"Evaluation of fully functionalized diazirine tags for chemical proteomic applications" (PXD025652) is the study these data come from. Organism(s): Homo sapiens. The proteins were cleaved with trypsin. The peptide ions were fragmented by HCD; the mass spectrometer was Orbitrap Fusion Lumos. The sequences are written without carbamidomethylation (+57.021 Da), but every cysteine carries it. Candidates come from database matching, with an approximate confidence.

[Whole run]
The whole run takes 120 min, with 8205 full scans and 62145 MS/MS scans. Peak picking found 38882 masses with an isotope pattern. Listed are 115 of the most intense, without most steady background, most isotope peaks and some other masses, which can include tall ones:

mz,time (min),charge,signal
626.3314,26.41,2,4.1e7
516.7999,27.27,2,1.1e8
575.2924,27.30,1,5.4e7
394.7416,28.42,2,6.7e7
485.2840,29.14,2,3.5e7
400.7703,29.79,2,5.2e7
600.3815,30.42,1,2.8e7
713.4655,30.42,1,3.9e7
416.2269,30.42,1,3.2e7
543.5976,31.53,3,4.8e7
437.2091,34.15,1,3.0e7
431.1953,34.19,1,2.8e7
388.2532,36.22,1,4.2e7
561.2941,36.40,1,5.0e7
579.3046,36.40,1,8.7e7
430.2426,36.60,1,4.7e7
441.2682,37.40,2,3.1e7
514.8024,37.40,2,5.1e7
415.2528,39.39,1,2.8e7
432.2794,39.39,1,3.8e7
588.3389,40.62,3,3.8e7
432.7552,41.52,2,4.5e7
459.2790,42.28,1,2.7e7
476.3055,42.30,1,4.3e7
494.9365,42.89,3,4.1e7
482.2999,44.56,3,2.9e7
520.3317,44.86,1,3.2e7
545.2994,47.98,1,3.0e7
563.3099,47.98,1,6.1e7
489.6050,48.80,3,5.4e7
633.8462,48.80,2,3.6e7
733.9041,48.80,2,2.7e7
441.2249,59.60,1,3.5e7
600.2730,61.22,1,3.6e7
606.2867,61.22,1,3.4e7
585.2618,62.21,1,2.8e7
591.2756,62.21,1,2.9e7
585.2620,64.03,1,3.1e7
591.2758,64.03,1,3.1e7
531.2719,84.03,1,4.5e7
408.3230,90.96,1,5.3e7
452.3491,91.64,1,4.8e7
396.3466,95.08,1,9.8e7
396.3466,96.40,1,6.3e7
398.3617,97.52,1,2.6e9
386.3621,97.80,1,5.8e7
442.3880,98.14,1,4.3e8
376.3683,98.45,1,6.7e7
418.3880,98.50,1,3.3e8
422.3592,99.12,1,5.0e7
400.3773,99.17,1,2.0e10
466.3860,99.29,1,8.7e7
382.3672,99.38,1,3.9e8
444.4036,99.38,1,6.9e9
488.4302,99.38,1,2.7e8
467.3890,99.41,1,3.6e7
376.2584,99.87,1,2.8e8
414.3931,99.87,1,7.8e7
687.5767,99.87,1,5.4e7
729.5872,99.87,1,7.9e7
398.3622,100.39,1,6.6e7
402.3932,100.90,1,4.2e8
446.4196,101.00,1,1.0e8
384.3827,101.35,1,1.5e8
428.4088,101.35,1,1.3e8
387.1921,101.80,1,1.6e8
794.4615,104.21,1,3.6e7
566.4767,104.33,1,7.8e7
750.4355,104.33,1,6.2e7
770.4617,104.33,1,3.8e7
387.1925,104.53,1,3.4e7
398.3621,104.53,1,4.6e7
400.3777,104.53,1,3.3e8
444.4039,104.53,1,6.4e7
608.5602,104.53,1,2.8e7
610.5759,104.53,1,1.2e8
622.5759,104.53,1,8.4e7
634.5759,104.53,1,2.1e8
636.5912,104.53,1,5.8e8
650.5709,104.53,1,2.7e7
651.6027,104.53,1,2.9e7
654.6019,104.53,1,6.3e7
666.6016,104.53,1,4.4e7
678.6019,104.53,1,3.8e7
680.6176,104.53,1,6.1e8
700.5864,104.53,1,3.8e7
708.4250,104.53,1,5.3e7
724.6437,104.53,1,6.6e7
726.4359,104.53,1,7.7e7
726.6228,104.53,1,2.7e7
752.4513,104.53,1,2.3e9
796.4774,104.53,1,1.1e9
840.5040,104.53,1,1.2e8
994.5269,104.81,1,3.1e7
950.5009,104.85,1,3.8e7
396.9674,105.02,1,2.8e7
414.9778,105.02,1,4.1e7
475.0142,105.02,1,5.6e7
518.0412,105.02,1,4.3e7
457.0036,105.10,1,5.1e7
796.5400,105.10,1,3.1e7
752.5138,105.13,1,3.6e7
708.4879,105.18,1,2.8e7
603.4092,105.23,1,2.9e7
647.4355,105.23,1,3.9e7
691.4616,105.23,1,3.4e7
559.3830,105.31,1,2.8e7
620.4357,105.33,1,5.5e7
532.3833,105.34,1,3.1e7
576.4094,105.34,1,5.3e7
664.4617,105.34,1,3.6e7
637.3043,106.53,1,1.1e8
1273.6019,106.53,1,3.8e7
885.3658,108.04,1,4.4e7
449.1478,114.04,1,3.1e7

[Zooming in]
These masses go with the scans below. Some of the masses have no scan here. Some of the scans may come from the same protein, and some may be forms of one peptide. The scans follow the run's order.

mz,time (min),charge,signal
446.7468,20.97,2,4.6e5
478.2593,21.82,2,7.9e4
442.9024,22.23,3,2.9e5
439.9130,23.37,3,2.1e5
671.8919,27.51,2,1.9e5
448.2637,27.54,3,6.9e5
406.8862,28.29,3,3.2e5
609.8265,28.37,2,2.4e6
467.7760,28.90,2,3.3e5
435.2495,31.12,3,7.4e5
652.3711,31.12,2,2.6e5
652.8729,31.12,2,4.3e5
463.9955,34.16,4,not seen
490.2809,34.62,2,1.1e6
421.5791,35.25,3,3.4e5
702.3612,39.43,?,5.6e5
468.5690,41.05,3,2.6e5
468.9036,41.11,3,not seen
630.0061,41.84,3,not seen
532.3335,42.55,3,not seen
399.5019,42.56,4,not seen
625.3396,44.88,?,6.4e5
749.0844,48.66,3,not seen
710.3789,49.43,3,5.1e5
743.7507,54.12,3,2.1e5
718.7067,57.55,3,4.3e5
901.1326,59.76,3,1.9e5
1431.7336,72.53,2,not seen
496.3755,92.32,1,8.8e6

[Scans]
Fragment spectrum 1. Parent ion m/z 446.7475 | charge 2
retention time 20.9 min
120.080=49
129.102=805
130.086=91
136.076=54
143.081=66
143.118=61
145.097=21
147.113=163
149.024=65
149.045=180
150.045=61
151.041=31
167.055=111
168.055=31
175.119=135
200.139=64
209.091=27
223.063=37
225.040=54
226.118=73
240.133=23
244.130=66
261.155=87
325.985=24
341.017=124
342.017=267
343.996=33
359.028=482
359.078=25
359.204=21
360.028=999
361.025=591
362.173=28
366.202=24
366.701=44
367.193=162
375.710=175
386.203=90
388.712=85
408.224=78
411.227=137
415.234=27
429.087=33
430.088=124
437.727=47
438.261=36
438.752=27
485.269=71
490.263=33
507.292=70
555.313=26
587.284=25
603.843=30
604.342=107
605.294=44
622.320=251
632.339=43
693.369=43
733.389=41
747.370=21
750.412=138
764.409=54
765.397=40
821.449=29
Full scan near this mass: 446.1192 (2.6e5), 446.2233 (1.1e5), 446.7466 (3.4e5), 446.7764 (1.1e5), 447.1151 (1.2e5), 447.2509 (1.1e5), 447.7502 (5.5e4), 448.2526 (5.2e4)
Proposed peptides:
1. AAKDVFNK	99%
Fragment ions: 120.08 is immonium F | 129.10 is y1-18 | 130.09 is y1-17 | 143.08 is b2 | 147.11 is y1 | 244.13 is y2-17 | 261.16 is y2 | 362.17 is int(DVF) | 366.70 is y6-18(2+) | 367.19 is y6-17(2+) | 375.71 is y6(2+) | 386.20 is b4 | 408.22 is y3 | 411.23 is y7(2+) | 485.27 is b5 | 490.26 is y4-17 | 507.29 is y4 | 604.34 is a6 | 605.29 is y5-17 | 622.32 is y5 | 632.34 is b6 | 733.39 is y6-17 | 750.41 is y6 | 821.45 is y7

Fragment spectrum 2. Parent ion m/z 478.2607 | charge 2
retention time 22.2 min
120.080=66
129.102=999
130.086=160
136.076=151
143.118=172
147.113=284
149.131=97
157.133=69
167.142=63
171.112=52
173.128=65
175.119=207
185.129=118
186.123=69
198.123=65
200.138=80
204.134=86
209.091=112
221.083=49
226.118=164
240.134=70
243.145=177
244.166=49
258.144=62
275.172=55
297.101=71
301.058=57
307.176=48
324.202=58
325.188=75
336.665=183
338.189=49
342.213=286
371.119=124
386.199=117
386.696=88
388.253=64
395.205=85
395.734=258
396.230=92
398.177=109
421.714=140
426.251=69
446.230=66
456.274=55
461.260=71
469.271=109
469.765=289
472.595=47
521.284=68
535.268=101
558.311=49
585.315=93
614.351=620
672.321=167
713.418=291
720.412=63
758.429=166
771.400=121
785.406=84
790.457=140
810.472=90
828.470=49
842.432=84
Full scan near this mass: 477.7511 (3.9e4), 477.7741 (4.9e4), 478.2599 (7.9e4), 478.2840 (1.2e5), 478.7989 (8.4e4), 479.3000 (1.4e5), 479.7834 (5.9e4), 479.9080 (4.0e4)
Proposed peptides:
1. IAVHCTVR	80%
Fragment ions: 157.13 is a2 | 175.12 is y1 | 185.13 is b2 | 336.67 is y5(2+) | 386.20 is y6(2+) | 421.71 is y7(2+) | 535.27 is y4 | 672.32 is y5 | 771.40 is y6 | 842.43 is y7

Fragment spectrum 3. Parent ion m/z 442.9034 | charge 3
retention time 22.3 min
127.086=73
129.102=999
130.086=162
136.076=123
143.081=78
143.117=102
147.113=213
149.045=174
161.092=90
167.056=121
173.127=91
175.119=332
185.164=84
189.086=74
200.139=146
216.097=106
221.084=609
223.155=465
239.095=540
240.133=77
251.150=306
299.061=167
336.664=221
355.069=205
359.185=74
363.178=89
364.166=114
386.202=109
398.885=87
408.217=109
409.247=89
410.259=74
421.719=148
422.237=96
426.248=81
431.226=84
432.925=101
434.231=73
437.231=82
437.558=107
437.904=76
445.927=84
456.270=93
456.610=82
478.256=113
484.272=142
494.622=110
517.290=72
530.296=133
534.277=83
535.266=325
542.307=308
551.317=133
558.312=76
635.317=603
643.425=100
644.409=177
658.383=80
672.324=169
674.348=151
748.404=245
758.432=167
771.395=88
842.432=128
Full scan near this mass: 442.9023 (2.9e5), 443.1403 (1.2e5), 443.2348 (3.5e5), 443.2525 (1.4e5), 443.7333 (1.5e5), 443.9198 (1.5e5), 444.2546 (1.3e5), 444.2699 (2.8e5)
Proposed peptides:
1. NEKIAVHCTVR	99%
Fragment ions: 175.12 is y1 | 216.10 is a2 | 336.66 is y5(2+) | 386.20 is y6(2+) | 421.72 is y7(2+) | 437.23 is p-17(3+) | 478.26 is y8(2+) | 535.27 is y4 | 542.31 is y9(2+) | 672.32 is y5 | 771.40 is y6 | 842.43 is y7

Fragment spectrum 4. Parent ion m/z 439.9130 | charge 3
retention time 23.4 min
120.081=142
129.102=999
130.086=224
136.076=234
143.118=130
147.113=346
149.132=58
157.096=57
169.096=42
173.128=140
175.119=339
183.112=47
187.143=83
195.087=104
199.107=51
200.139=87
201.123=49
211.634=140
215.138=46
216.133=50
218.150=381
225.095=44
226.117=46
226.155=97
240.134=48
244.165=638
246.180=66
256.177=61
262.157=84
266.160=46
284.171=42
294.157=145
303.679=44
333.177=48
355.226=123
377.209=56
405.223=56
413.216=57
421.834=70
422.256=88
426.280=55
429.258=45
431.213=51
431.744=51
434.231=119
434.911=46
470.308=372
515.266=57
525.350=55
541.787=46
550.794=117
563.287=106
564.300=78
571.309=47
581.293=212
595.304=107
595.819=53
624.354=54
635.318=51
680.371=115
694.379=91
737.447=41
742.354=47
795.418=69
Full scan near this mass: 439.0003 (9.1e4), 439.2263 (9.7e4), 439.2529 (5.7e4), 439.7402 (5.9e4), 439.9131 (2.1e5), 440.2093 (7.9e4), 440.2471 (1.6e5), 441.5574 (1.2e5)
Proposed peptides:
1. RHKTTIFTDAK	99%
Fragment ions: 120.08 is immonium F | 129.10 is y1-18 | 130.09 is y1-17 | 147.11 is y1 | 200.14 is y2-18 | 201.12 is y2-17 | 211.63 is b3(2+) | 218.15 is y2 | 262.16 is b4(2+) | 303.68 is b5-18(2+) | 333.18 is y3 | 422.26 is b3 | 434.23 is y4 | 541.79 is b9-18(2+) | 550.79 is b9(2+) | 563.29 is y5-18 | 581.29 is y5 | 624.35 is b5 | 694.38 is y6 | 737.45 is b6 | 795.42 is y7

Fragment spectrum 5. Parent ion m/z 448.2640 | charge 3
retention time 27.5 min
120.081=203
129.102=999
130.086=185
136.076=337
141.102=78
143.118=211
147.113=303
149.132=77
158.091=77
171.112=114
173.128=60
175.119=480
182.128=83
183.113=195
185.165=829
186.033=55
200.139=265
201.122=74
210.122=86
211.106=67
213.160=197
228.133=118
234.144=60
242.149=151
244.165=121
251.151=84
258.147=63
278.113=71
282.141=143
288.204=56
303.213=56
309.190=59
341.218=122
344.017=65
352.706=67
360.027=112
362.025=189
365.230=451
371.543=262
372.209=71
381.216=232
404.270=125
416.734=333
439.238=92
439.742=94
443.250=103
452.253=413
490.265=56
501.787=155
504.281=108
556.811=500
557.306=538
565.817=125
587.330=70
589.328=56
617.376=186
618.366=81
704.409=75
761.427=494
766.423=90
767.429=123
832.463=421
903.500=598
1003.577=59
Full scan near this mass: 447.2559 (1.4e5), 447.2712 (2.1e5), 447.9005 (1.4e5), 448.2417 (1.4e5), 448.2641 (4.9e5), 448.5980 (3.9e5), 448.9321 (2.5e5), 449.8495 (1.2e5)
Proposed peptides:
1. VIQVAAGSSNLKR	99%
Fragment ions: 143.12 is int(VA-28) | 158.09 is y1-17 | 171.11 is int(VA) | 175.12 is y1 | 185.17 is a2 | 200.14 is y3-17(2+) | 213.16 is b2 | 228.13 is int(QV) | 242.15 is int(IQ) | 303.21 is y2 | 309.19 is y5(2+) | 341.22 is b3 | 352.71 is y6(2+) | 372.21 is y7-18(2+) | 381.22 is y7(2+) | 416.73 is y8(2+) | 443.25 is y9-18(2+) | 452.25 is y9(2+) | 501.79 is y10(2+) | 556.81 is y11-18(2+) | 557.31 is y11-17(2+) | 565.82 is y11(2+) | 617.38 is y5 | 704.41 is y6 | 761.43 is y7 | 832.46 is y8 | 903.50 is y9

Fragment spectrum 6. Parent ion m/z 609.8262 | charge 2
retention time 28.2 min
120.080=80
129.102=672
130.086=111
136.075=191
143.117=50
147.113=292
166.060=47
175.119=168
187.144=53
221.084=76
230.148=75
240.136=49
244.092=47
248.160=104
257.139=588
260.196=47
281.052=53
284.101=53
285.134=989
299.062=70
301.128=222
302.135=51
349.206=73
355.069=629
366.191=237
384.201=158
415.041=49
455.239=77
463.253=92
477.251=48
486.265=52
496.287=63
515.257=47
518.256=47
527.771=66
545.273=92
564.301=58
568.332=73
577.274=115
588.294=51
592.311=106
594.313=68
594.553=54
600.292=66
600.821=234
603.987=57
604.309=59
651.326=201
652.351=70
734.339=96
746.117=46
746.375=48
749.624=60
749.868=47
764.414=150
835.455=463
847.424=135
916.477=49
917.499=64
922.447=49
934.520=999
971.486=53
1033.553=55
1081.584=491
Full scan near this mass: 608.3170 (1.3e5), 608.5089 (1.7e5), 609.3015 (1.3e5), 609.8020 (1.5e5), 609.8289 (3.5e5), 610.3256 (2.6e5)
Proposed peptides:
1. HFVALSTNTTK	99%
Fragment ions: 120.08 is immonium F | 129.10 is y1-18 | 130.09 is y1-17 | 147.11 is y1 | 230.15 is y2-18 | 248.16 is y2 | 257.14 is a2 | 285.13 is b2 | 349.21 is y3 | 366.19 is b3-18 | 384.20 is b3 | 455.24 is b4 | 463.25 is y4 | 477.25 is b9-18(2+) | 527.77 is b10-18(2+) | 564.30 is y5 | 568.33 is b5 | 600.82 is p-18(2+) | 651.33 is y6 | 764.41 is y7 | 835.46 is y8 | 917.50 is y9-17 | 934.52 is y9 | 971.49 is b9 | 1081.58 is y10

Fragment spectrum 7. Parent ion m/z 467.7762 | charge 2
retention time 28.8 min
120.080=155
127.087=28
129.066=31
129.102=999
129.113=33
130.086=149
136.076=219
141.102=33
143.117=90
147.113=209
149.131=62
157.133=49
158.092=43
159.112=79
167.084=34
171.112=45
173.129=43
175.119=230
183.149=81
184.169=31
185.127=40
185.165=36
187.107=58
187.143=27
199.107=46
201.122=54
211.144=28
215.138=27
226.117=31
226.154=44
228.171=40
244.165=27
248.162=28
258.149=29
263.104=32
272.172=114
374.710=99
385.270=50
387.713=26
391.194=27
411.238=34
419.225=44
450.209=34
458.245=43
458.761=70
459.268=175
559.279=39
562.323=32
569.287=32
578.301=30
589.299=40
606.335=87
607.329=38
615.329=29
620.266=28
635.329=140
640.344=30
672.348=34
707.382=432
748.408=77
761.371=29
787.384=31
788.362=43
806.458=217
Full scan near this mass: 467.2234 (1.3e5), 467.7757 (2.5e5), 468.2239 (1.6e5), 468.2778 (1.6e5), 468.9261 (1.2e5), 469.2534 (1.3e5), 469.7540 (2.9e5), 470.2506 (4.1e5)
Proposed peptides:
1. KVTFGLNR	90%
Fragment ions: 120.08 is immonium F | 129.11 is immonium R | 158.09 is y1-17 | 175.12 is y1 | 211.14 is b2-17 | 228.17 is b2 | 258.15 is b5-18(2+) | 459.27 is y4 | 606.34 is y5 | 707.38 is y6 | 806.46 is y7

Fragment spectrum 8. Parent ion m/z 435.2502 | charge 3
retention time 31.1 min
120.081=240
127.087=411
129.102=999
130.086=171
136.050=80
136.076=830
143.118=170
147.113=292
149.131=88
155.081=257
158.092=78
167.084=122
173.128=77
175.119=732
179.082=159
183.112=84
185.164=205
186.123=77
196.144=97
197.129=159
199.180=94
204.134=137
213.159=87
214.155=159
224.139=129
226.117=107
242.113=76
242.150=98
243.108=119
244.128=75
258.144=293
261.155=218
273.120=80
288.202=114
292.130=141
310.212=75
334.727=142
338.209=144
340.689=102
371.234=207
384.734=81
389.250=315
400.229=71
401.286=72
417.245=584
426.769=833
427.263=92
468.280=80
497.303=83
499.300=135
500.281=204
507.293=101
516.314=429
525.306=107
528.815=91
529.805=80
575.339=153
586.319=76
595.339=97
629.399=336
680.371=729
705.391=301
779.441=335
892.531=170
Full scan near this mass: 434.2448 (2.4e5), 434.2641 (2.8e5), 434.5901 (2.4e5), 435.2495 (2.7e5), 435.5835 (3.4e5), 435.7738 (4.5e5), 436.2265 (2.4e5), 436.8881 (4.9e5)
Proposed peptides:
1. GPSGLLVYQGKGK	98%
Fragment ions: 127.09 is a2 | 129.10 is y1-18 | 130.09 is y1-17 | 136.08 is immonium Y | 147.11 is y1 | 155.08 is b2 | 186.12 is y2-18 | 204.13 is y2 | 242.11 is b3 | 258.14 is int(SGL) | 340.69 is y6(2+) | 389.25 is y4 | 468.28 is int(PSGLL) | 500.28 is y5-17 | 507.29 is b6-18 | 525.31 is b6 | 575.34 is y11(2+) | 680.37 is y6 | 779.44 is y7 | 892.53 is y8

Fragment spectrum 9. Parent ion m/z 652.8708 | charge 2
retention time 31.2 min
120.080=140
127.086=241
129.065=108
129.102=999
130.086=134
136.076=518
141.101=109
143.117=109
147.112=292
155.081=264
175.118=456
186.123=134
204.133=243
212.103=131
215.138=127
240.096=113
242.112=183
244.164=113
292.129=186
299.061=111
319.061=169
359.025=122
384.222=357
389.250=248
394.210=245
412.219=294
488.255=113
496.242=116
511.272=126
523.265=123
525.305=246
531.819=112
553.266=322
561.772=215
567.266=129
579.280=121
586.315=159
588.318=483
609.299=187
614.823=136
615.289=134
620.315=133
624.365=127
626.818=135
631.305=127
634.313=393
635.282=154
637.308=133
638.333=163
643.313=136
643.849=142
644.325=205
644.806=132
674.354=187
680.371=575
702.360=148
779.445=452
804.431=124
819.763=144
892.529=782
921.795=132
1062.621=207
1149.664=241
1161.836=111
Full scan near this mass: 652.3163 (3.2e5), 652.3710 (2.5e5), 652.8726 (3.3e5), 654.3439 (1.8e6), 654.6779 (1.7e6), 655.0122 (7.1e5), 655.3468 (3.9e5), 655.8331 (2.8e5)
Proposed peptides:
1. GPSGLLVYQGKGK isolated at M+1	99%
Fragment ions: 127.09 is a2 | 129.10 is y1-18 | 130.09 is y1-17 | 136.08 is immonium Y | 147.11 is y1 | 155.08 is b2 | 186.12 is y2-18 | 204.13 is y2 | 242.11 is b3 | 384.22 is a5 | 389.25 is y4 | 394.21 is b5-18 | 412.22 is b5 | 525.31 is b6 | 531.82 is y10(2+) | 624.37 is b7 | 643.85 is p-17(2+) | 680.37 is y6 | 779.45 is y7 | 892.53 is y8 | 1062.62 is y10 | 1149.66 is y11

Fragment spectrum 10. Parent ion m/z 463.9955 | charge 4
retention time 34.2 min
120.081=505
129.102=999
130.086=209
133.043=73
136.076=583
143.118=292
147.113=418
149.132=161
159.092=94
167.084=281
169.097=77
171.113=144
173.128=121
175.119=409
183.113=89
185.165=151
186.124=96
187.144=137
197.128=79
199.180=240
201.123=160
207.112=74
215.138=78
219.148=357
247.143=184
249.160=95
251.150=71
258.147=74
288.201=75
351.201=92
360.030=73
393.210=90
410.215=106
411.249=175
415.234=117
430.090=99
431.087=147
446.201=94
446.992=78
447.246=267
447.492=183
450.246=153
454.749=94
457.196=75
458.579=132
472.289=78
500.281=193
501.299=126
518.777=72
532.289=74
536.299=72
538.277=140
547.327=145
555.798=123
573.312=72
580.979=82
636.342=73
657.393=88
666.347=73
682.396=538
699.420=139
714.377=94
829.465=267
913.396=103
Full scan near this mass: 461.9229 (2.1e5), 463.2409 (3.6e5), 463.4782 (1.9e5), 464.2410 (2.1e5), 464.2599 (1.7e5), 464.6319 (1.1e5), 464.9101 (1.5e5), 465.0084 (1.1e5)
Proposed peptides:
1. KTTGLVGLAVCNTPHER	90%
Fragment ions: 133.04 is immonium C(cam) | 175.12 is y1 | 457.20 is y7(2+) | 501.30 is b5 | 538.28 is y4 | 657.39 is b7 | 913.40 is y7

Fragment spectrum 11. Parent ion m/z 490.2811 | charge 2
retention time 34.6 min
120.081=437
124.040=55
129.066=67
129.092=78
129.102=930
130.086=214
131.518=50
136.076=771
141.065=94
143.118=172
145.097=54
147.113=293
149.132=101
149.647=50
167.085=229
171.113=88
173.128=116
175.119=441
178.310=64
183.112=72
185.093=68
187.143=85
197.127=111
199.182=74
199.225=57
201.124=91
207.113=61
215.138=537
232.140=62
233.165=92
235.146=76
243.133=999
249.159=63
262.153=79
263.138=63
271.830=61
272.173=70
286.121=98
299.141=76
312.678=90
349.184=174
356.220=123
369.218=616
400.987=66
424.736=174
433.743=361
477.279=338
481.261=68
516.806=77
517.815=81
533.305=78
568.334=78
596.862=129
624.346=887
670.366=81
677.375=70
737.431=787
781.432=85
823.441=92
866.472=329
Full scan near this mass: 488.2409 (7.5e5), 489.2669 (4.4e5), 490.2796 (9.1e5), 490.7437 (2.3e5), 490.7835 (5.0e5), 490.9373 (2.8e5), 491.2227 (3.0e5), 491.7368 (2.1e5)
Proposed peptides:
1. IEIFKSSR	99%
Fragment ions: 120.08 is immonium F | 175.12 is y1 | 215.14 is a2 | 243.13 is b2 | 262.15 is y2 | 312.68 is y5(2+) | 349.18 is y3 | 356.22 is b3 | 369.22 is y6(2+) | 424.74 is y7-18(2+) | 433.74 is y7(2+) | 477.28 is y4 | 624.35 is y5 | 737.43 is y6 | 866.47 is y7

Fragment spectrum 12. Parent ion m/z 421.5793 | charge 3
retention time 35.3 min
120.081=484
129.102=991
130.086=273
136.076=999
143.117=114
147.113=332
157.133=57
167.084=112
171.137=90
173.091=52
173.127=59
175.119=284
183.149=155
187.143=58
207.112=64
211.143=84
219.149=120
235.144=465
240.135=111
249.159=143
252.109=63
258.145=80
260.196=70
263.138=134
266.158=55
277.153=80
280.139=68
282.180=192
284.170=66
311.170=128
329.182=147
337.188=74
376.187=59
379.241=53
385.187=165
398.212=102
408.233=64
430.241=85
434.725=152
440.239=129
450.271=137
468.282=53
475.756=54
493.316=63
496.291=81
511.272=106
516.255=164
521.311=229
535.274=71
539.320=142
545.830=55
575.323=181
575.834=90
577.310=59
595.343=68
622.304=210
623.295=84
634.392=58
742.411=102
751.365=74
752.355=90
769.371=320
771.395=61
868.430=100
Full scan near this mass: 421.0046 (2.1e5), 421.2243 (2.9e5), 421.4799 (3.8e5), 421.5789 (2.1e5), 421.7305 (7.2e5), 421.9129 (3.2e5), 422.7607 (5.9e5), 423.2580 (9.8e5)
Proposed peptides:
1. IKAAHFFSTLK	99%
Fragment ions: 120.08 is immonium F | 129.10 is y1-18 | 130.09 is y1-17 | 147.11 is y1 | 260.20 is y2 | 280.14 is int(AAH) | 408.23 is b7(2+) | 440.24 is y7(2+) | 475.76 is y8(2+) | 511.27 is y9(2+) | 521.31 is b5 | 575.32 is y10(2+) | 595.34 is y5 | 742.41 is y6
Probable second peptide in the scan: EKPLALYVFSHNHK (4+, m/z 421.48): 258.15 is b2 | 284.17 is y2 | 398.21 is y3 | 468.28 is b4 | 535.27 is y4 | 539.32 is b5 | 622.30 is y5 | 769.37 is y6

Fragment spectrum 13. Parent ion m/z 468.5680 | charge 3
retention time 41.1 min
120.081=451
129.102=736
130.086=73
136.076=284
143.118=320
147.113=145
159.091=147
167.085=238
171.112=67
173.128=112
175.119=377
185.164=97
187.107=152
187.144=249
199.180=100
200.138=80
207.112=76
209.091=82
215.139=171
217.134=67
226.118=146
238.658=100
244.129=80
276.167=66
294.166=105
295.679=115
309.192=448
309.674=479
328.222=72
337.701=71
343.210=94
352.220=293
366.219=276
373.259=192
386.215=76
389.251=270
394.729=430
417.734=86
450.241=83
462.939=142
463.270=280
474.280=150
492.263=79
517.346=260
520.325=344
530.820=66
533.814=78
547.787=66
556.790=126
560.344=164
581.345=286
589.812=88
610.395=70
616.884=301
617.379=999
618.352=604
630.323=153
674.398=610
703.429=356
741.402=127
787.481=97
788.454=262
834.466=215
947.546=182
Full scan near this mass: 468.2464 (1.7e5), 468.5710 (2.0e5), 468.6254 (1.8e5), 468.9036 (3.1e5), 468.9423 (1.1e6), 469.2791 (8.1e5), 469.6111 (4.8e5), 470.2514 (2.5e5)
Proposed peptides:
1. GSFEEIYKFQR	90%
Fragment ions: 120.08 is immonium F | 136.08 is immonium Y | 175.12 is y1 | 450.24 is y3 | 492.26 is y7(2+) | 547.79 is y8-18(2+) | 556.79 is y8(2+) | 630.32 is y9(2+) | 741.40 is y5
Probable second peptide in the scan: HRPLNLGPFVVR (3+, m/z 468.94): 294.17 is b2 | 520.33 is y4 | 617.38 is y5 | 674.40 is y6 | 787.48 is y7 | 788.45 is b7

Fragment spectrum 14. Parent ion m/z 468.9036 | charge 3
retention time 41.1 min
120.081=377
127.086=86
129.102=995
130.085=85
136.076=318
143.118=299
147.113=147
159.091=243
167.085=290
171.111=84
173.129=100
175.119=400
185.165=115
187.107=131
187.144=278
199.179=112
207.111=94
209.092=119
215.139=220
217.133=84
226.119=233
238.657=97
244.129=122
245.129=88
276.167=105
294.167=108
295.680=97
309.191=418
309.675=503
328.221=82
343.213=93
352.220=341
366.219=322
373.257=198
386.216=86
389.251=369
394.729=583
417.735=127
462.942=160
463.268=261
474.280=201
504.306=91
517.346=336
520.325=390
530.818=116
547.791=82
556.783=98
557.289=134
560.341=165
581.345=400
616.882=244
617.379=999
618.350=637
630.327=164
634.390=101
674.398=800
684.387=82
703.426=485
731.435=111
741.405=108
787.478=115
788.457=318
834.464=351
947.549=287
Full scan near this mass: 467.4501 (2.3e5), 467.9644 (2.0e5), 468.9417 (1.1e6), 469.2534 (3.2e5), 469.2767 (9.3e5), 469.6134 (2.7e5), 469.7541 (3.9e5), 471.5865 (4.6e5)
Proposed peptides:
1. GSFEEIYKFQR isolated at M+1	50%
2. VVTATLWGEDADK	10%
Different peptides fit this precursor.
Fragment ions under the best match: 120.08 is immonium F | 136.08 is immonium Y | 175.12 is y1 | 547.79 is y8-18(2+) | 556.78 is y8(2+) | 557.29 is y8(2+)+i | 630.33 is y9(2+) | 741.41 is y5

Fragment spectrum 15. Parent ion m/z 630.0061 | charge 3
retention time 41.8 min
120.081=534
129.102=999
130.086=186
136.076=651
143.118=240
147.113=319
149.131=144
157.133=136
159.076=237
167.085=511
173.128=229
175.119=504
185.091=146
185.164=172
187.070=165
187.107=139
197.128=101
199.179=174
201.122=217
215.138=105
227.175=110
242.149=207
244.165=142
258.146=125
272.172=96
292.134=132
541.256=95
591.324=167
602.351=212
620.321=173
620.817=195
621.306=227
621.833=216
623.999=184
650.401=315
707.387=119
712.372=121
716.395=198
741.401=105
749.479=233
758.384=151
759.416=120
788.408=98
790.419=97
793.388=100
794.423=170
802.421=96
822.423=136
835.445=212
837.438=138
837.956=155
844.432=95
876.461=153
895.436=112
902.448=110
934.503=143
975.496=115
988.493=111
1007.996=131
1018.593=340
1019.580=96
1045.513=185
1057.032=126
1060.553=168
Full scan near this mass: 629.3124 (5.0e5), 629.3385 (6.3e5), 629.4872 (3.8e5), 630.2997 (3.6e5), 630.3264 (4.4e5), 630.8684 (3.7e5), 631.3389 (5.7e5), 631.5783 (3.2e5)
Proposed peptides:
1. DPSAVAKHFVALSTNTTK isolated at M+1	70%
Fragment ions: 120.08 is immonium F | 129.10 is y1-18 | 130.09 is y1-17 | 147.11 is y1 | 185.09 is a2 | 541.26 is b6 | 591.32 is y17(3+) | 788.41 is b8-18 | 835.45 is y8 | 837.96 is y16(2+) | 934.50 is y9

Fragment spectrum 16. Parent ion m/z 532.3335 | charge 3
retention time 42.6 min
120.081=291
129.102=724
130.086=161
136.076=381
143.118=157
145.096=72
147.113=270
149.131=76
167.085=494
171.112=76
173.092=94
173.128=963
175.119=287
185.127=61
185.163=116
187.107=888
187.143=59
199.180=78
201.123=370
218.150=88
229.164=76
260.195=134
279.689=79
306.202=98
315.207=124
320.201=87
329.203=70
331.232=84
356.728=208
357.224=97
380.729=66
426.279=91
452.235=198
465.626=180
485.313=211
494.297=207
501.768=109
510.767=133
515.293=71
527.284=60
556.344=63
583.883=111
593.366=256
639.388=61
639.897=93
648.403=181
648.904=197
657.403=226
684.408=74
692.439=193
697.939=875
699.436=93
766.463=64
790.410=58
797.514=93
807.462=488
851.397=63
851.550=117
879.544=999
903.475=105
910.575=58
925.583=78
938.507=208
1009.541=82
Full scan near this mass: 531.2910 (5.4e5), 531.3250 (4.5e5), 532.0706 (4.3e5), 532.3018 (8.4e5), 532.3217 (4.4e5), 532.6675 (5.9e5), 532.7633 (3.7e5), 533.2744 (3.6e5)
Proposed peptides:
1. SIVEKIQAKLPGIAK	99%
Fragment ions: 129.10 is y1-18 | 130.09 is y1-17 | 147.11 is y1 | 173.13 is a2 | 201.12 is b2 | 218.15 is y2 | 331.23 is y3 | 465.63 is y13(3+) | 485.31 is y5 | 583.88 is y11(2+) | 639.90 is y12-17(2+) | 648.40 is y12(2+) | 648.90 is y12(2+)+i | 697.94 is y13(2+) | 797.51 is y8 | 925.58 is y9
Probable second peptide in the scan: RKTVTAMDVVYALK (3+, m/z 532.30): 260.20 is y2 | 494.30 is y4 | 593.37 is y5 | 657.40 is b6 | 807.46 is y7 | 903.48 is b8 | 938.51 is y8 | 1009.54 is y9

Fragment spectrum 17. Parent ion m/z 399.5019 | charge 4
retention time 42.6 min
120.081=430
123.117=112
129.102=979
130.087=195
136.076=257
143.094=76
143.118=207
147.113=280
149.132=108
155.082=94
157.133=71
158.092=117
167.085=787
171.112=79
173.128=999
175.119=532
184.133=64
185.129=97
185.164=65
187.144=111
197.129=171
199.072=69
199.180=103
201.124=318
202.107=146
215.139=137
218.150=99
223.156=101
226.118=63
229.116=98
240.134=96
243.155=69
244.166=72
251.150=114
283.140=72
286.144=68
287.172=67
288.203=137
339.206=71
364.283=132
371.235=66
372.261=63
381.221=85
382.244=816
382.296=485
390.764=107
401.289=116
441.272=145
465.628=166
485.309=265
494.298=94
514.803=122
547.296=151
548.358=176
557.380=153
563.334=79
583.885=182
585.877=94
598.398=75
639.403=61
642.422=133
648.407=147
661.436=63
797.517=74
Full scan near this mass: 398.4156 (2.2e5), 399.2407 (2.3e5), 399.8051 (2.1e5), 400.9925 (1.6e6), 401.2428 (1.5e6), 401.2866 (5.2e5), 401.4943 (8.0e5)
The same neutral mass as scan 16, in a different charge state and at about the same time. Shared peaks include that scan's b2, y1, y2, y5, y11(2+), y12(2+) and y13(3+).
Proposed peptides:
1. SIVEKIQAKLPGIAK	99%
Fragment ions: 129.10 is y1-18 | 130.09 is y1-17 | 147.11 is y1 | 173.13 is a2 | 201.12 is b2 | 218.15 is y2 | 243.16 is y5(2+) | 339.21 is int(PGIA) | 465.63 is y13(3+) | 485.31 is y5 | 583.89 is y11(2+) | 598.40 is y6 | 639.40 is y12-18(2+) | 648.41 is y12(2+)

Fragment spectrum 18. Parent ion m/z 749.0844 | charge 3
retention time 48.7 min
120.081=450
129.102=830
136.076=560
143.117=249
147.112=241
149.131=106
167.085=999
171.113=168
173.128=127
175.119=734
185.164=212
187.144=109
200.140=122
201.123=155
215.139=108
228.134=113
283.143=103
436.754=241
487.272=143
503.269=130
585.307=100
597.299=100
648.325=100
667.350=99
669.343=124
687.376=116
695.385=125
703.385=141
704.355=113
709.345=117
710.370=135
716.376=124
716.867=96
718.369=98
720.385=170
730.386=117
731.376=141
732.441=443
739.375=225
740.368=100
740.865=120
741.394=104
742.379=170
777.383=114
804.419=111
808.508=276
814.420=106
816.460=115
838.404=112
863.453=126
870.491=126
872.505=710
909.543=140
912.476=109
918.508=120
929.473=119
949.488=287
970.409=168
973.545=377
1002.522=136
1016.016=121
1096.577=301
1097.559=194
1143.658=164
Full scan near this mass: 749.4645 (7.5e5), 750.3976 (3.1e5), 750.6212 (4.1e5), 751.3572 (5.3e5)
Proposed peptides:
1. TVKSVGMIAGGTGITPM(ox)LQVIR	90%
Fragment ions: 173.13 is a2 | 175.12 is y1 | 201.12 is b2 | 436.75 is y7(2+) | 487.27 is y8(2+) | 585.31 is int(PM(ox)LQV) | 687.38 is b15(2+) | 703.39 is b7 | 808.51 is y7-64 | 816.46 is b8 | 870.49 is b9-17 | 872.51 is y7 | 973.55 is y8 | 1143.66 is y10

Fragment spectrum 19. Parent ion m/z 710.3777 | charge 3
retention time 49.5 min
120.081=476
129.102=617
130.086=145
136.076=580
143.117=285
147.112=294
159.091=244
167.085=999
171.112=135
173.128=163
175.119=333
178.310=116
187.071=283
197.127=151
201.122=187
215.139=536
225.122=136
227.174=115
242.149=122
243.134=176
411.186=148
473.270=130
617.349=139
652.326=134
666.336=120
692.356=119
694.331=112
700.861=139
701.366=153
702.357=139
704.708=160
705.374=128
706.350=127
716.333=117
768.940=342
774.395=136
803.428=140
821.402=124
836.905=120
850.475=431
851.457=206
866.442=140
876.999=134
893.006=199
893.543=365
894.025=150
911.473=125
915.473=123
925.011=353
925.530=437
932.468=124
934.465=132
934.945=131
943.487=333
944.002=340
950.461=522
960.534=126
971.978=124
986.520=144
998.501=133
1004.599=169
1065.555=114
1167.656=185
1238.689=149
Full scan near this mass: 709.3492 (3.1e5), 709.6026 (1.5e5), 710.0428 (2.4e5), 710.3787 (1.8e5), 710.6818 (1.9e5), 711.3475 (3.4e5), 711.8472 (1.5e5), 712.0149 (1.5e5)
Proposed peptides:
1. ELGEYGLQAYTEVKTVTVK isolated at M+1	90%
Fragment ions: 129.10 is y1-18 | 130.09 is y1-17 | 136.08 is immonium Y | 147.11 is y1 | 215.14 is a2 | 225.12 is b2-18 | 243.13 is b2 | 411.19 is b4-18 | 768.94 is y14(2+) | 850.48 is y15(2+) | 943.49 is y17(2+) | 1004.60 is y9 | 1167.66 is y10 | 1238.69 is y11

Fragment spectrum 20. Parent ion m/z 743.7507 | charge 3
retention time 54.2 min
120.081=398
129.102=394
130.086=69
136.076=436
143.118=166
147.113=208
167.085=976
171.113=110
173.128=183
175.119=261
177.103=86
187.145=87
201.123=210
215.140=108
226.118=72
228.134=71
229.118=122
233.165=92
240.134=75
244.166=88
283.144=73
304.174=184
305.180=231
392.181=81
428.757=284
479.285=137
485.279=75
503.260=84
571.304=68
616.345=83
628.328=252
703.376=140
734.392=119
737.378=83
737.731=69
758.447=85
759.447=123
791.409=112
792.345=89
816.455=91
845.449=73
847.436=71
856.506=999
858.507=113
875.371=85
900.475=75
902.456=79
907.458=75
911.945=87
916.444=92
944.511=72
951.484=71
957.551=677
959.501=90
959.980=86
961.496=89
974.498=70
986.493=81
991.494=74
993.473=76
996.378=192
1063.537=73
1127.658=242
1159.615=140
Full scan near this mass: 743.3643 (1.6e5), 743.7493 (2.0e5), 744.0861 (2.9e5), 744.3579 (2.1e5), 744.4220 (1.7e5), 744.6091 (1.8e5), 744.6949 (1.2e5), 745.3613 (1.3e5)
Compared with scan 18, this peptide measures about 16.00 Da lighter. The peaks in common include that scan's b2, b7, b8 and y1. Moved by the same mass, divided by the ion's charge: that scan's y7 to 856.51, y7(2+) to 428.76, y8 to 957.55, y10 to 1127.66.
Proposed peptides:
1. TVKSVGMIAGGTGITPMLQVIR	90%
Fragment ions: 173.13 is a2 | 175.12 is y1 | 201.12 is b2 | 428.76 is y7(2+) | 479.29 is y8(2+) | 571.30 is b13-18(2+) | 628.33 is b14-17(2+) | 703.38 is b7 | 759.45 is y6 | 816.46 is b8 | 856.51 is y7 | 944.51 is b10 | 957.55 is y8 | 1127.66 is y10 | 1159.62 is b13

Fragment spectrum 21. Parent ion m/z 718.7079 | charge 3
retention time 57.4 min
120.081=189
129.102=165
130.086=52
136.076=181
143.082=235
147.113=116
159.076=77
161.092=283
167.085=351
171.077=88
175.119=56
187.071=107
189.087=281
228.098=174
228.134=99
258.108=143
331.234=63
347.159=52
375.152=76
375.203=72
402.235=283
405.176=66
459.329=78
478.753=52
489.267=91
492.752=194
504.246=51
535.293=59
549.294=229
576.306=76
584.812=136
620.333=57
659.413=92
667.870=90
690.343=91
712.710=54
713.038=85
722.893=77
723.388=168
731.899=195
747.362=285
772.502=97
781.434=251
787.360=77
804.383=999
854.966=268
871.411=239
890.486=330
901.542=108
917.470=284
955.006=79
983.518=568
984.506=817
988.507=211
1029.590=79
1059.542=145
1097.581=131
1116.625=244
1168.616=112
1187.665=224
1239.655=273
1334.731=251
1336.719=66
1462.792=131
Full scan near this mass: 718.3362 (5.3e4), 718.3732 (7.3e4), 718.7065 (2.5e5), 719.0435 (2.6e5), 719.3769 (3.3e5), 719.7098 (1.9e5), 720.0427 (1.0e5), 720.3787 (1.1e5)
Proposed peptides:
1. STGEAFVQFASQEIAEKALK	99%
Fragment ions: 120.08 is immonium F | 129.10 is y1-18 | 130.09 is y1-17 | 147.11 is y1 | 159.08 is int(TG) | 161.09 is a2 | 171.08 is b2-18 | 187.07 is int(GE) | 189.09 is b2 | 228.10 is b3-18 | 228.13 is int(VQ) | 258.11 is int(QE) | 331.23 is y3 | 347.16 is a4 | 375.15 is b4 | 375.20 is int(FVQ) | 405.18 is int(GEAF) | 459.33 is y4 | 659.41 is y6 | 667.87 is y12(2+) | 712.71 is p-18(3+) | 713.04 is p-17(3+) | 722.89 is y13-18(2+) | 723.39 is y13-17(2+) | 731.90 is y13(2+) | 781.43 is y14(2+) | 854.97 is y15(2+) | 890.49 is y16(2+) | 901.54 is y8 | 955.01 is y17(2+) | 983.52 is y18(2+) | 1029.59 is y9 | 1116.63 is y10 | 1187.67 is y11 | 1334.73 is y12 | 1462.79 is y13

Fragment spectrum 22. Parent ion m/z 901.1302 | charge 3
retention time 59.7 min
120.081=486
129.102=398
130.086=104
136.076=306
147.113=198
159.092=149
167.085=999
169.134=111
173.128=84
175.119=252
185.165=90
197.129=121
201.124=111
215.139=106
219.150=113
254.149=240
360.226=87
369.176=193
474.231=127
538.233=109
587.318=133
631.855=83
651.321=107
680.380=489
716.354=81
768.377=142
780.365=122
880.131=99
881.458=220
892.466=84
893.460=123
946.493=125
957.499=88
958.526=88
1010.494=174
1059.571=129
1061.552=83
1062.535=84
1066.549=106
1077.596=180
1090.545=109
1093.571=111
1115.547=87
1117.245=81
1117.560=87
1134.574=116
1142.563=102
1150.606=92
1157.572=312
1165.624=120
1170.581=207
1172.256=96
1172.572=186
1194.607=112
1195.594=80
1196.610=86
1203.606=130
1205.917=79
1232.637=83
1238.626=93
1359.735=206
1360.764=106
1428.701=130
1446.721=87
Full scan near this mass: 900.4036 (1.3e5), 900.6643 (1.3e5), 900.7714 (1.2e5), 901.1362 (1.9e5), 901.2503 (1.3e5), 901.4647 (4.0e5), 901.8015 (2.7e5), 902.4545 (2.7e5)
Proposed peptides:
1. ATVLQKTSFTPVGDVFELNFM(ox)NVK	90%
Fragment ions: 120.08 is immonium F | 129.10 is y1-18 | 130.09 is y1-17 | 147.11 is y1 | 254.15 is b3-18 | 360.23 is y3 | 369.18 is int(PVGD) | 768.38 is y6 | 881.46 is y7 | 958.53 is b9-18 | 1010.49 is y8 | 1059.57 is b10-18 | 1077.60 is b10 | 1093.57 is y9-64 | 1157.57 is y9 | 1238.63 is y10-18 | 1428.70 is y12

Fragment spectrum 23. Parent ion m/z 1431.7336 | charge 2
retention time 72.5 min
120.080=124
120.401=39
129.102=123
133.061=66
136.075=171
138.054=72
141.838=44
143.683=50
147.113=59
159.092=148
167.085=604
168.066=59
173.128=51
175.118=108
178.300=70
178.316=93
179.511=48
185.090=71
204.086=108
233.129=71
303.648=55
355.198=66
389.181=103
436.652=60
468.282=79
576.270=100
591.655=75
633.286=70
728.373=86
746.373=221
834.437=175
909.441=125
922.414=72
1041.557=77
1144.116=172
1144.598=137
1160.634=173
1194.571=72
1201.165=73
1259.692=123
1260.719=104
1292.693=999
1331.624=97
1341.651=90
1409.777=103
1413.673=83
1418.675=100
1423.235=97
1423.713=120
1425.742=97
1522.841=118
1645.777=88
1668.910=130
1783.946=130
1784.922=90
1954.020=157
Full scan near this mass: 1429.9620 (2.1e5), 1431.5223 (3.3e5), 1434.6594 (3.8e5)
Proposed peptides:
1. YDPSIGIYGLDFYVVLGRPGFSIADK	90%
Fragment ions: 120.08 is immonium F | 129.10 is y1-18 | 136.08 is immonium Y | 147.11 is y1 | 185.09 is int(PS) | 355.20 is int(PSIG) | 389.18 is int(PGFS) | 468.28 is int(PSIGI) | 576.27 is b5 | 633.29 is b6 | 728.37 is b7-18 | 746.37 is b7 | 834.44 is y8 | 909.44 is b8 | 1144.12 is y21(2+) | 1160.63 is y11 | 1194.57 is b11 | 1259.69 is y12 | 1292.69 is y24(2+) | 1341.65 is b12 | 1423.24 is p-17(2+) | 1668.91 is y15 | 1783.95 is y16 | 1954.02 is y18

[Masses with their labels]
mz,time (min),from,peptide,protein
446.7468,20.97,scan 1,AAKDVFNK,VDAC3
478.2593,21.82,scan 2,IAVHCTVR (uncertain),"RPL11, if the peptide is right"
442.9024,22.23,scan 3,NEKIAVHCTVR,RPL11
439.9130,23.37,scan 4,RHKTTIFTDAK,ELOB
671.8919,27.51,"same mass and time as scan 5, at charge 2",VIQVAAGSSNLKR,ALDH2
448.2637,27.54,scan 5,VIQVAAGSSNLKR,ALDH2
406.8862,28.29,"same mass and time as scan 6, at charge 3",HFVALSTNTTK,GPI
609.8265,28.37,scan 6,HFVALSTNTTK,GPI
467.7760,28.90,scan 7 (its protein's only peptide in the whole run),KVTFGLNR,RRP1B (rests on one peptide)
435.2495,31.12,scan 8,GPSGLLVYQGKGK,CYB5R3
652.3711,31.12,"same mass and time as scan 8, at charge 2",GPSGLLVYQGKGK,CYB5R3
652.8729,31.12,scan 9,GPSGLLVYQGKGK isolated at M+1,CYB5R3
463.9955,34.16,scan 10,KTTGLVGLAVCNTPHER,NDUFA5
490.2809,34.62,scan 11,IEIFKSSR,HNRNPH1 (or a close relative)
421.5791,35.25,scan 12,IKAAHFFSTLK,AGK
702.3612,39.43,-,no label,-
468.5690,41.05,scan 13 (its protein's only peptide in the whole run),GSFEEIYKFQR,RRAS2 (rests on one peptide)
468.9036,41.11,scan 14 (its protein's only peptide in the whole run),GSFEEIYKFQR isolated at M+1 (uncertain),"RRAS2, if the peptide is right (rests on one peptide)"
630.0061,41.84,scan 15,DPSAVAKHFVALSTNTTK isolated at M+1 (uncertain),"GPI, if the peptide is right"
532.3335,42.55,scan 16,SIVEKIQAKLPGIAK,RTN3
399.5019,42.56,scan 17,SIVEKIQAKLPGIAK,RTN3
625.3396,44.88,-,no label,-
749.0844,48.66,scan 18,TVKSVGMIAGGTGITPM(ox)LQVIR,CYB5R3
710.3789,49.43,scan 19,ELGEYGLQAYTEVKTVTVK isolated at M+1,ALDH2
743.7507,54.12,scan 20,TVKSVGMIAGGTGITPMLQVIR,CYB5R3
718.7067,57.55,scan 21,STGEAFVQFASQEIAEKALK,HNRNPH1 (or a close relative)
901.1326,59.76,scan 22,ATVLQKTSFTPVGDVFELNFM(ox)NVK,RPN2
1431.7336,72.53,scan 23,YDPSIGIYGLDFYVVLGRPGFSIADK,RPL11
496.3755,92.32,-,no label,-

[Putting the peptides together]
- Scans 3 and 23: 2 peptides of Large ribosomal subunit protein uL5 (RPL11, P62913). These scans cover residues 65-75 and 119-144 of its 178 residues. Scan 2 may belong here too.
- Scans 5 and 19: 2 peptides of Aldehyde dehydrogenase, mitochondrial (ALDH2, P05091). These scans cover residues 269-281 and 493-511 of its 517 residues.
- Scans 8, 9, 18 and 20: 2 peptides of NADH-cytochrome b5 reductase 3 (CYB5R3, P00387). These scans cover residues 144-156 and 171-192 of its 301 residues.
- Scans 11 and 21: 2 peptides of Heterogeneous nuclear ribonucleoprotein H (HNRNPH1, P31943). These scans cover residues 151-170 and 181-188 of its 449 residues. Each could also come from a close relative.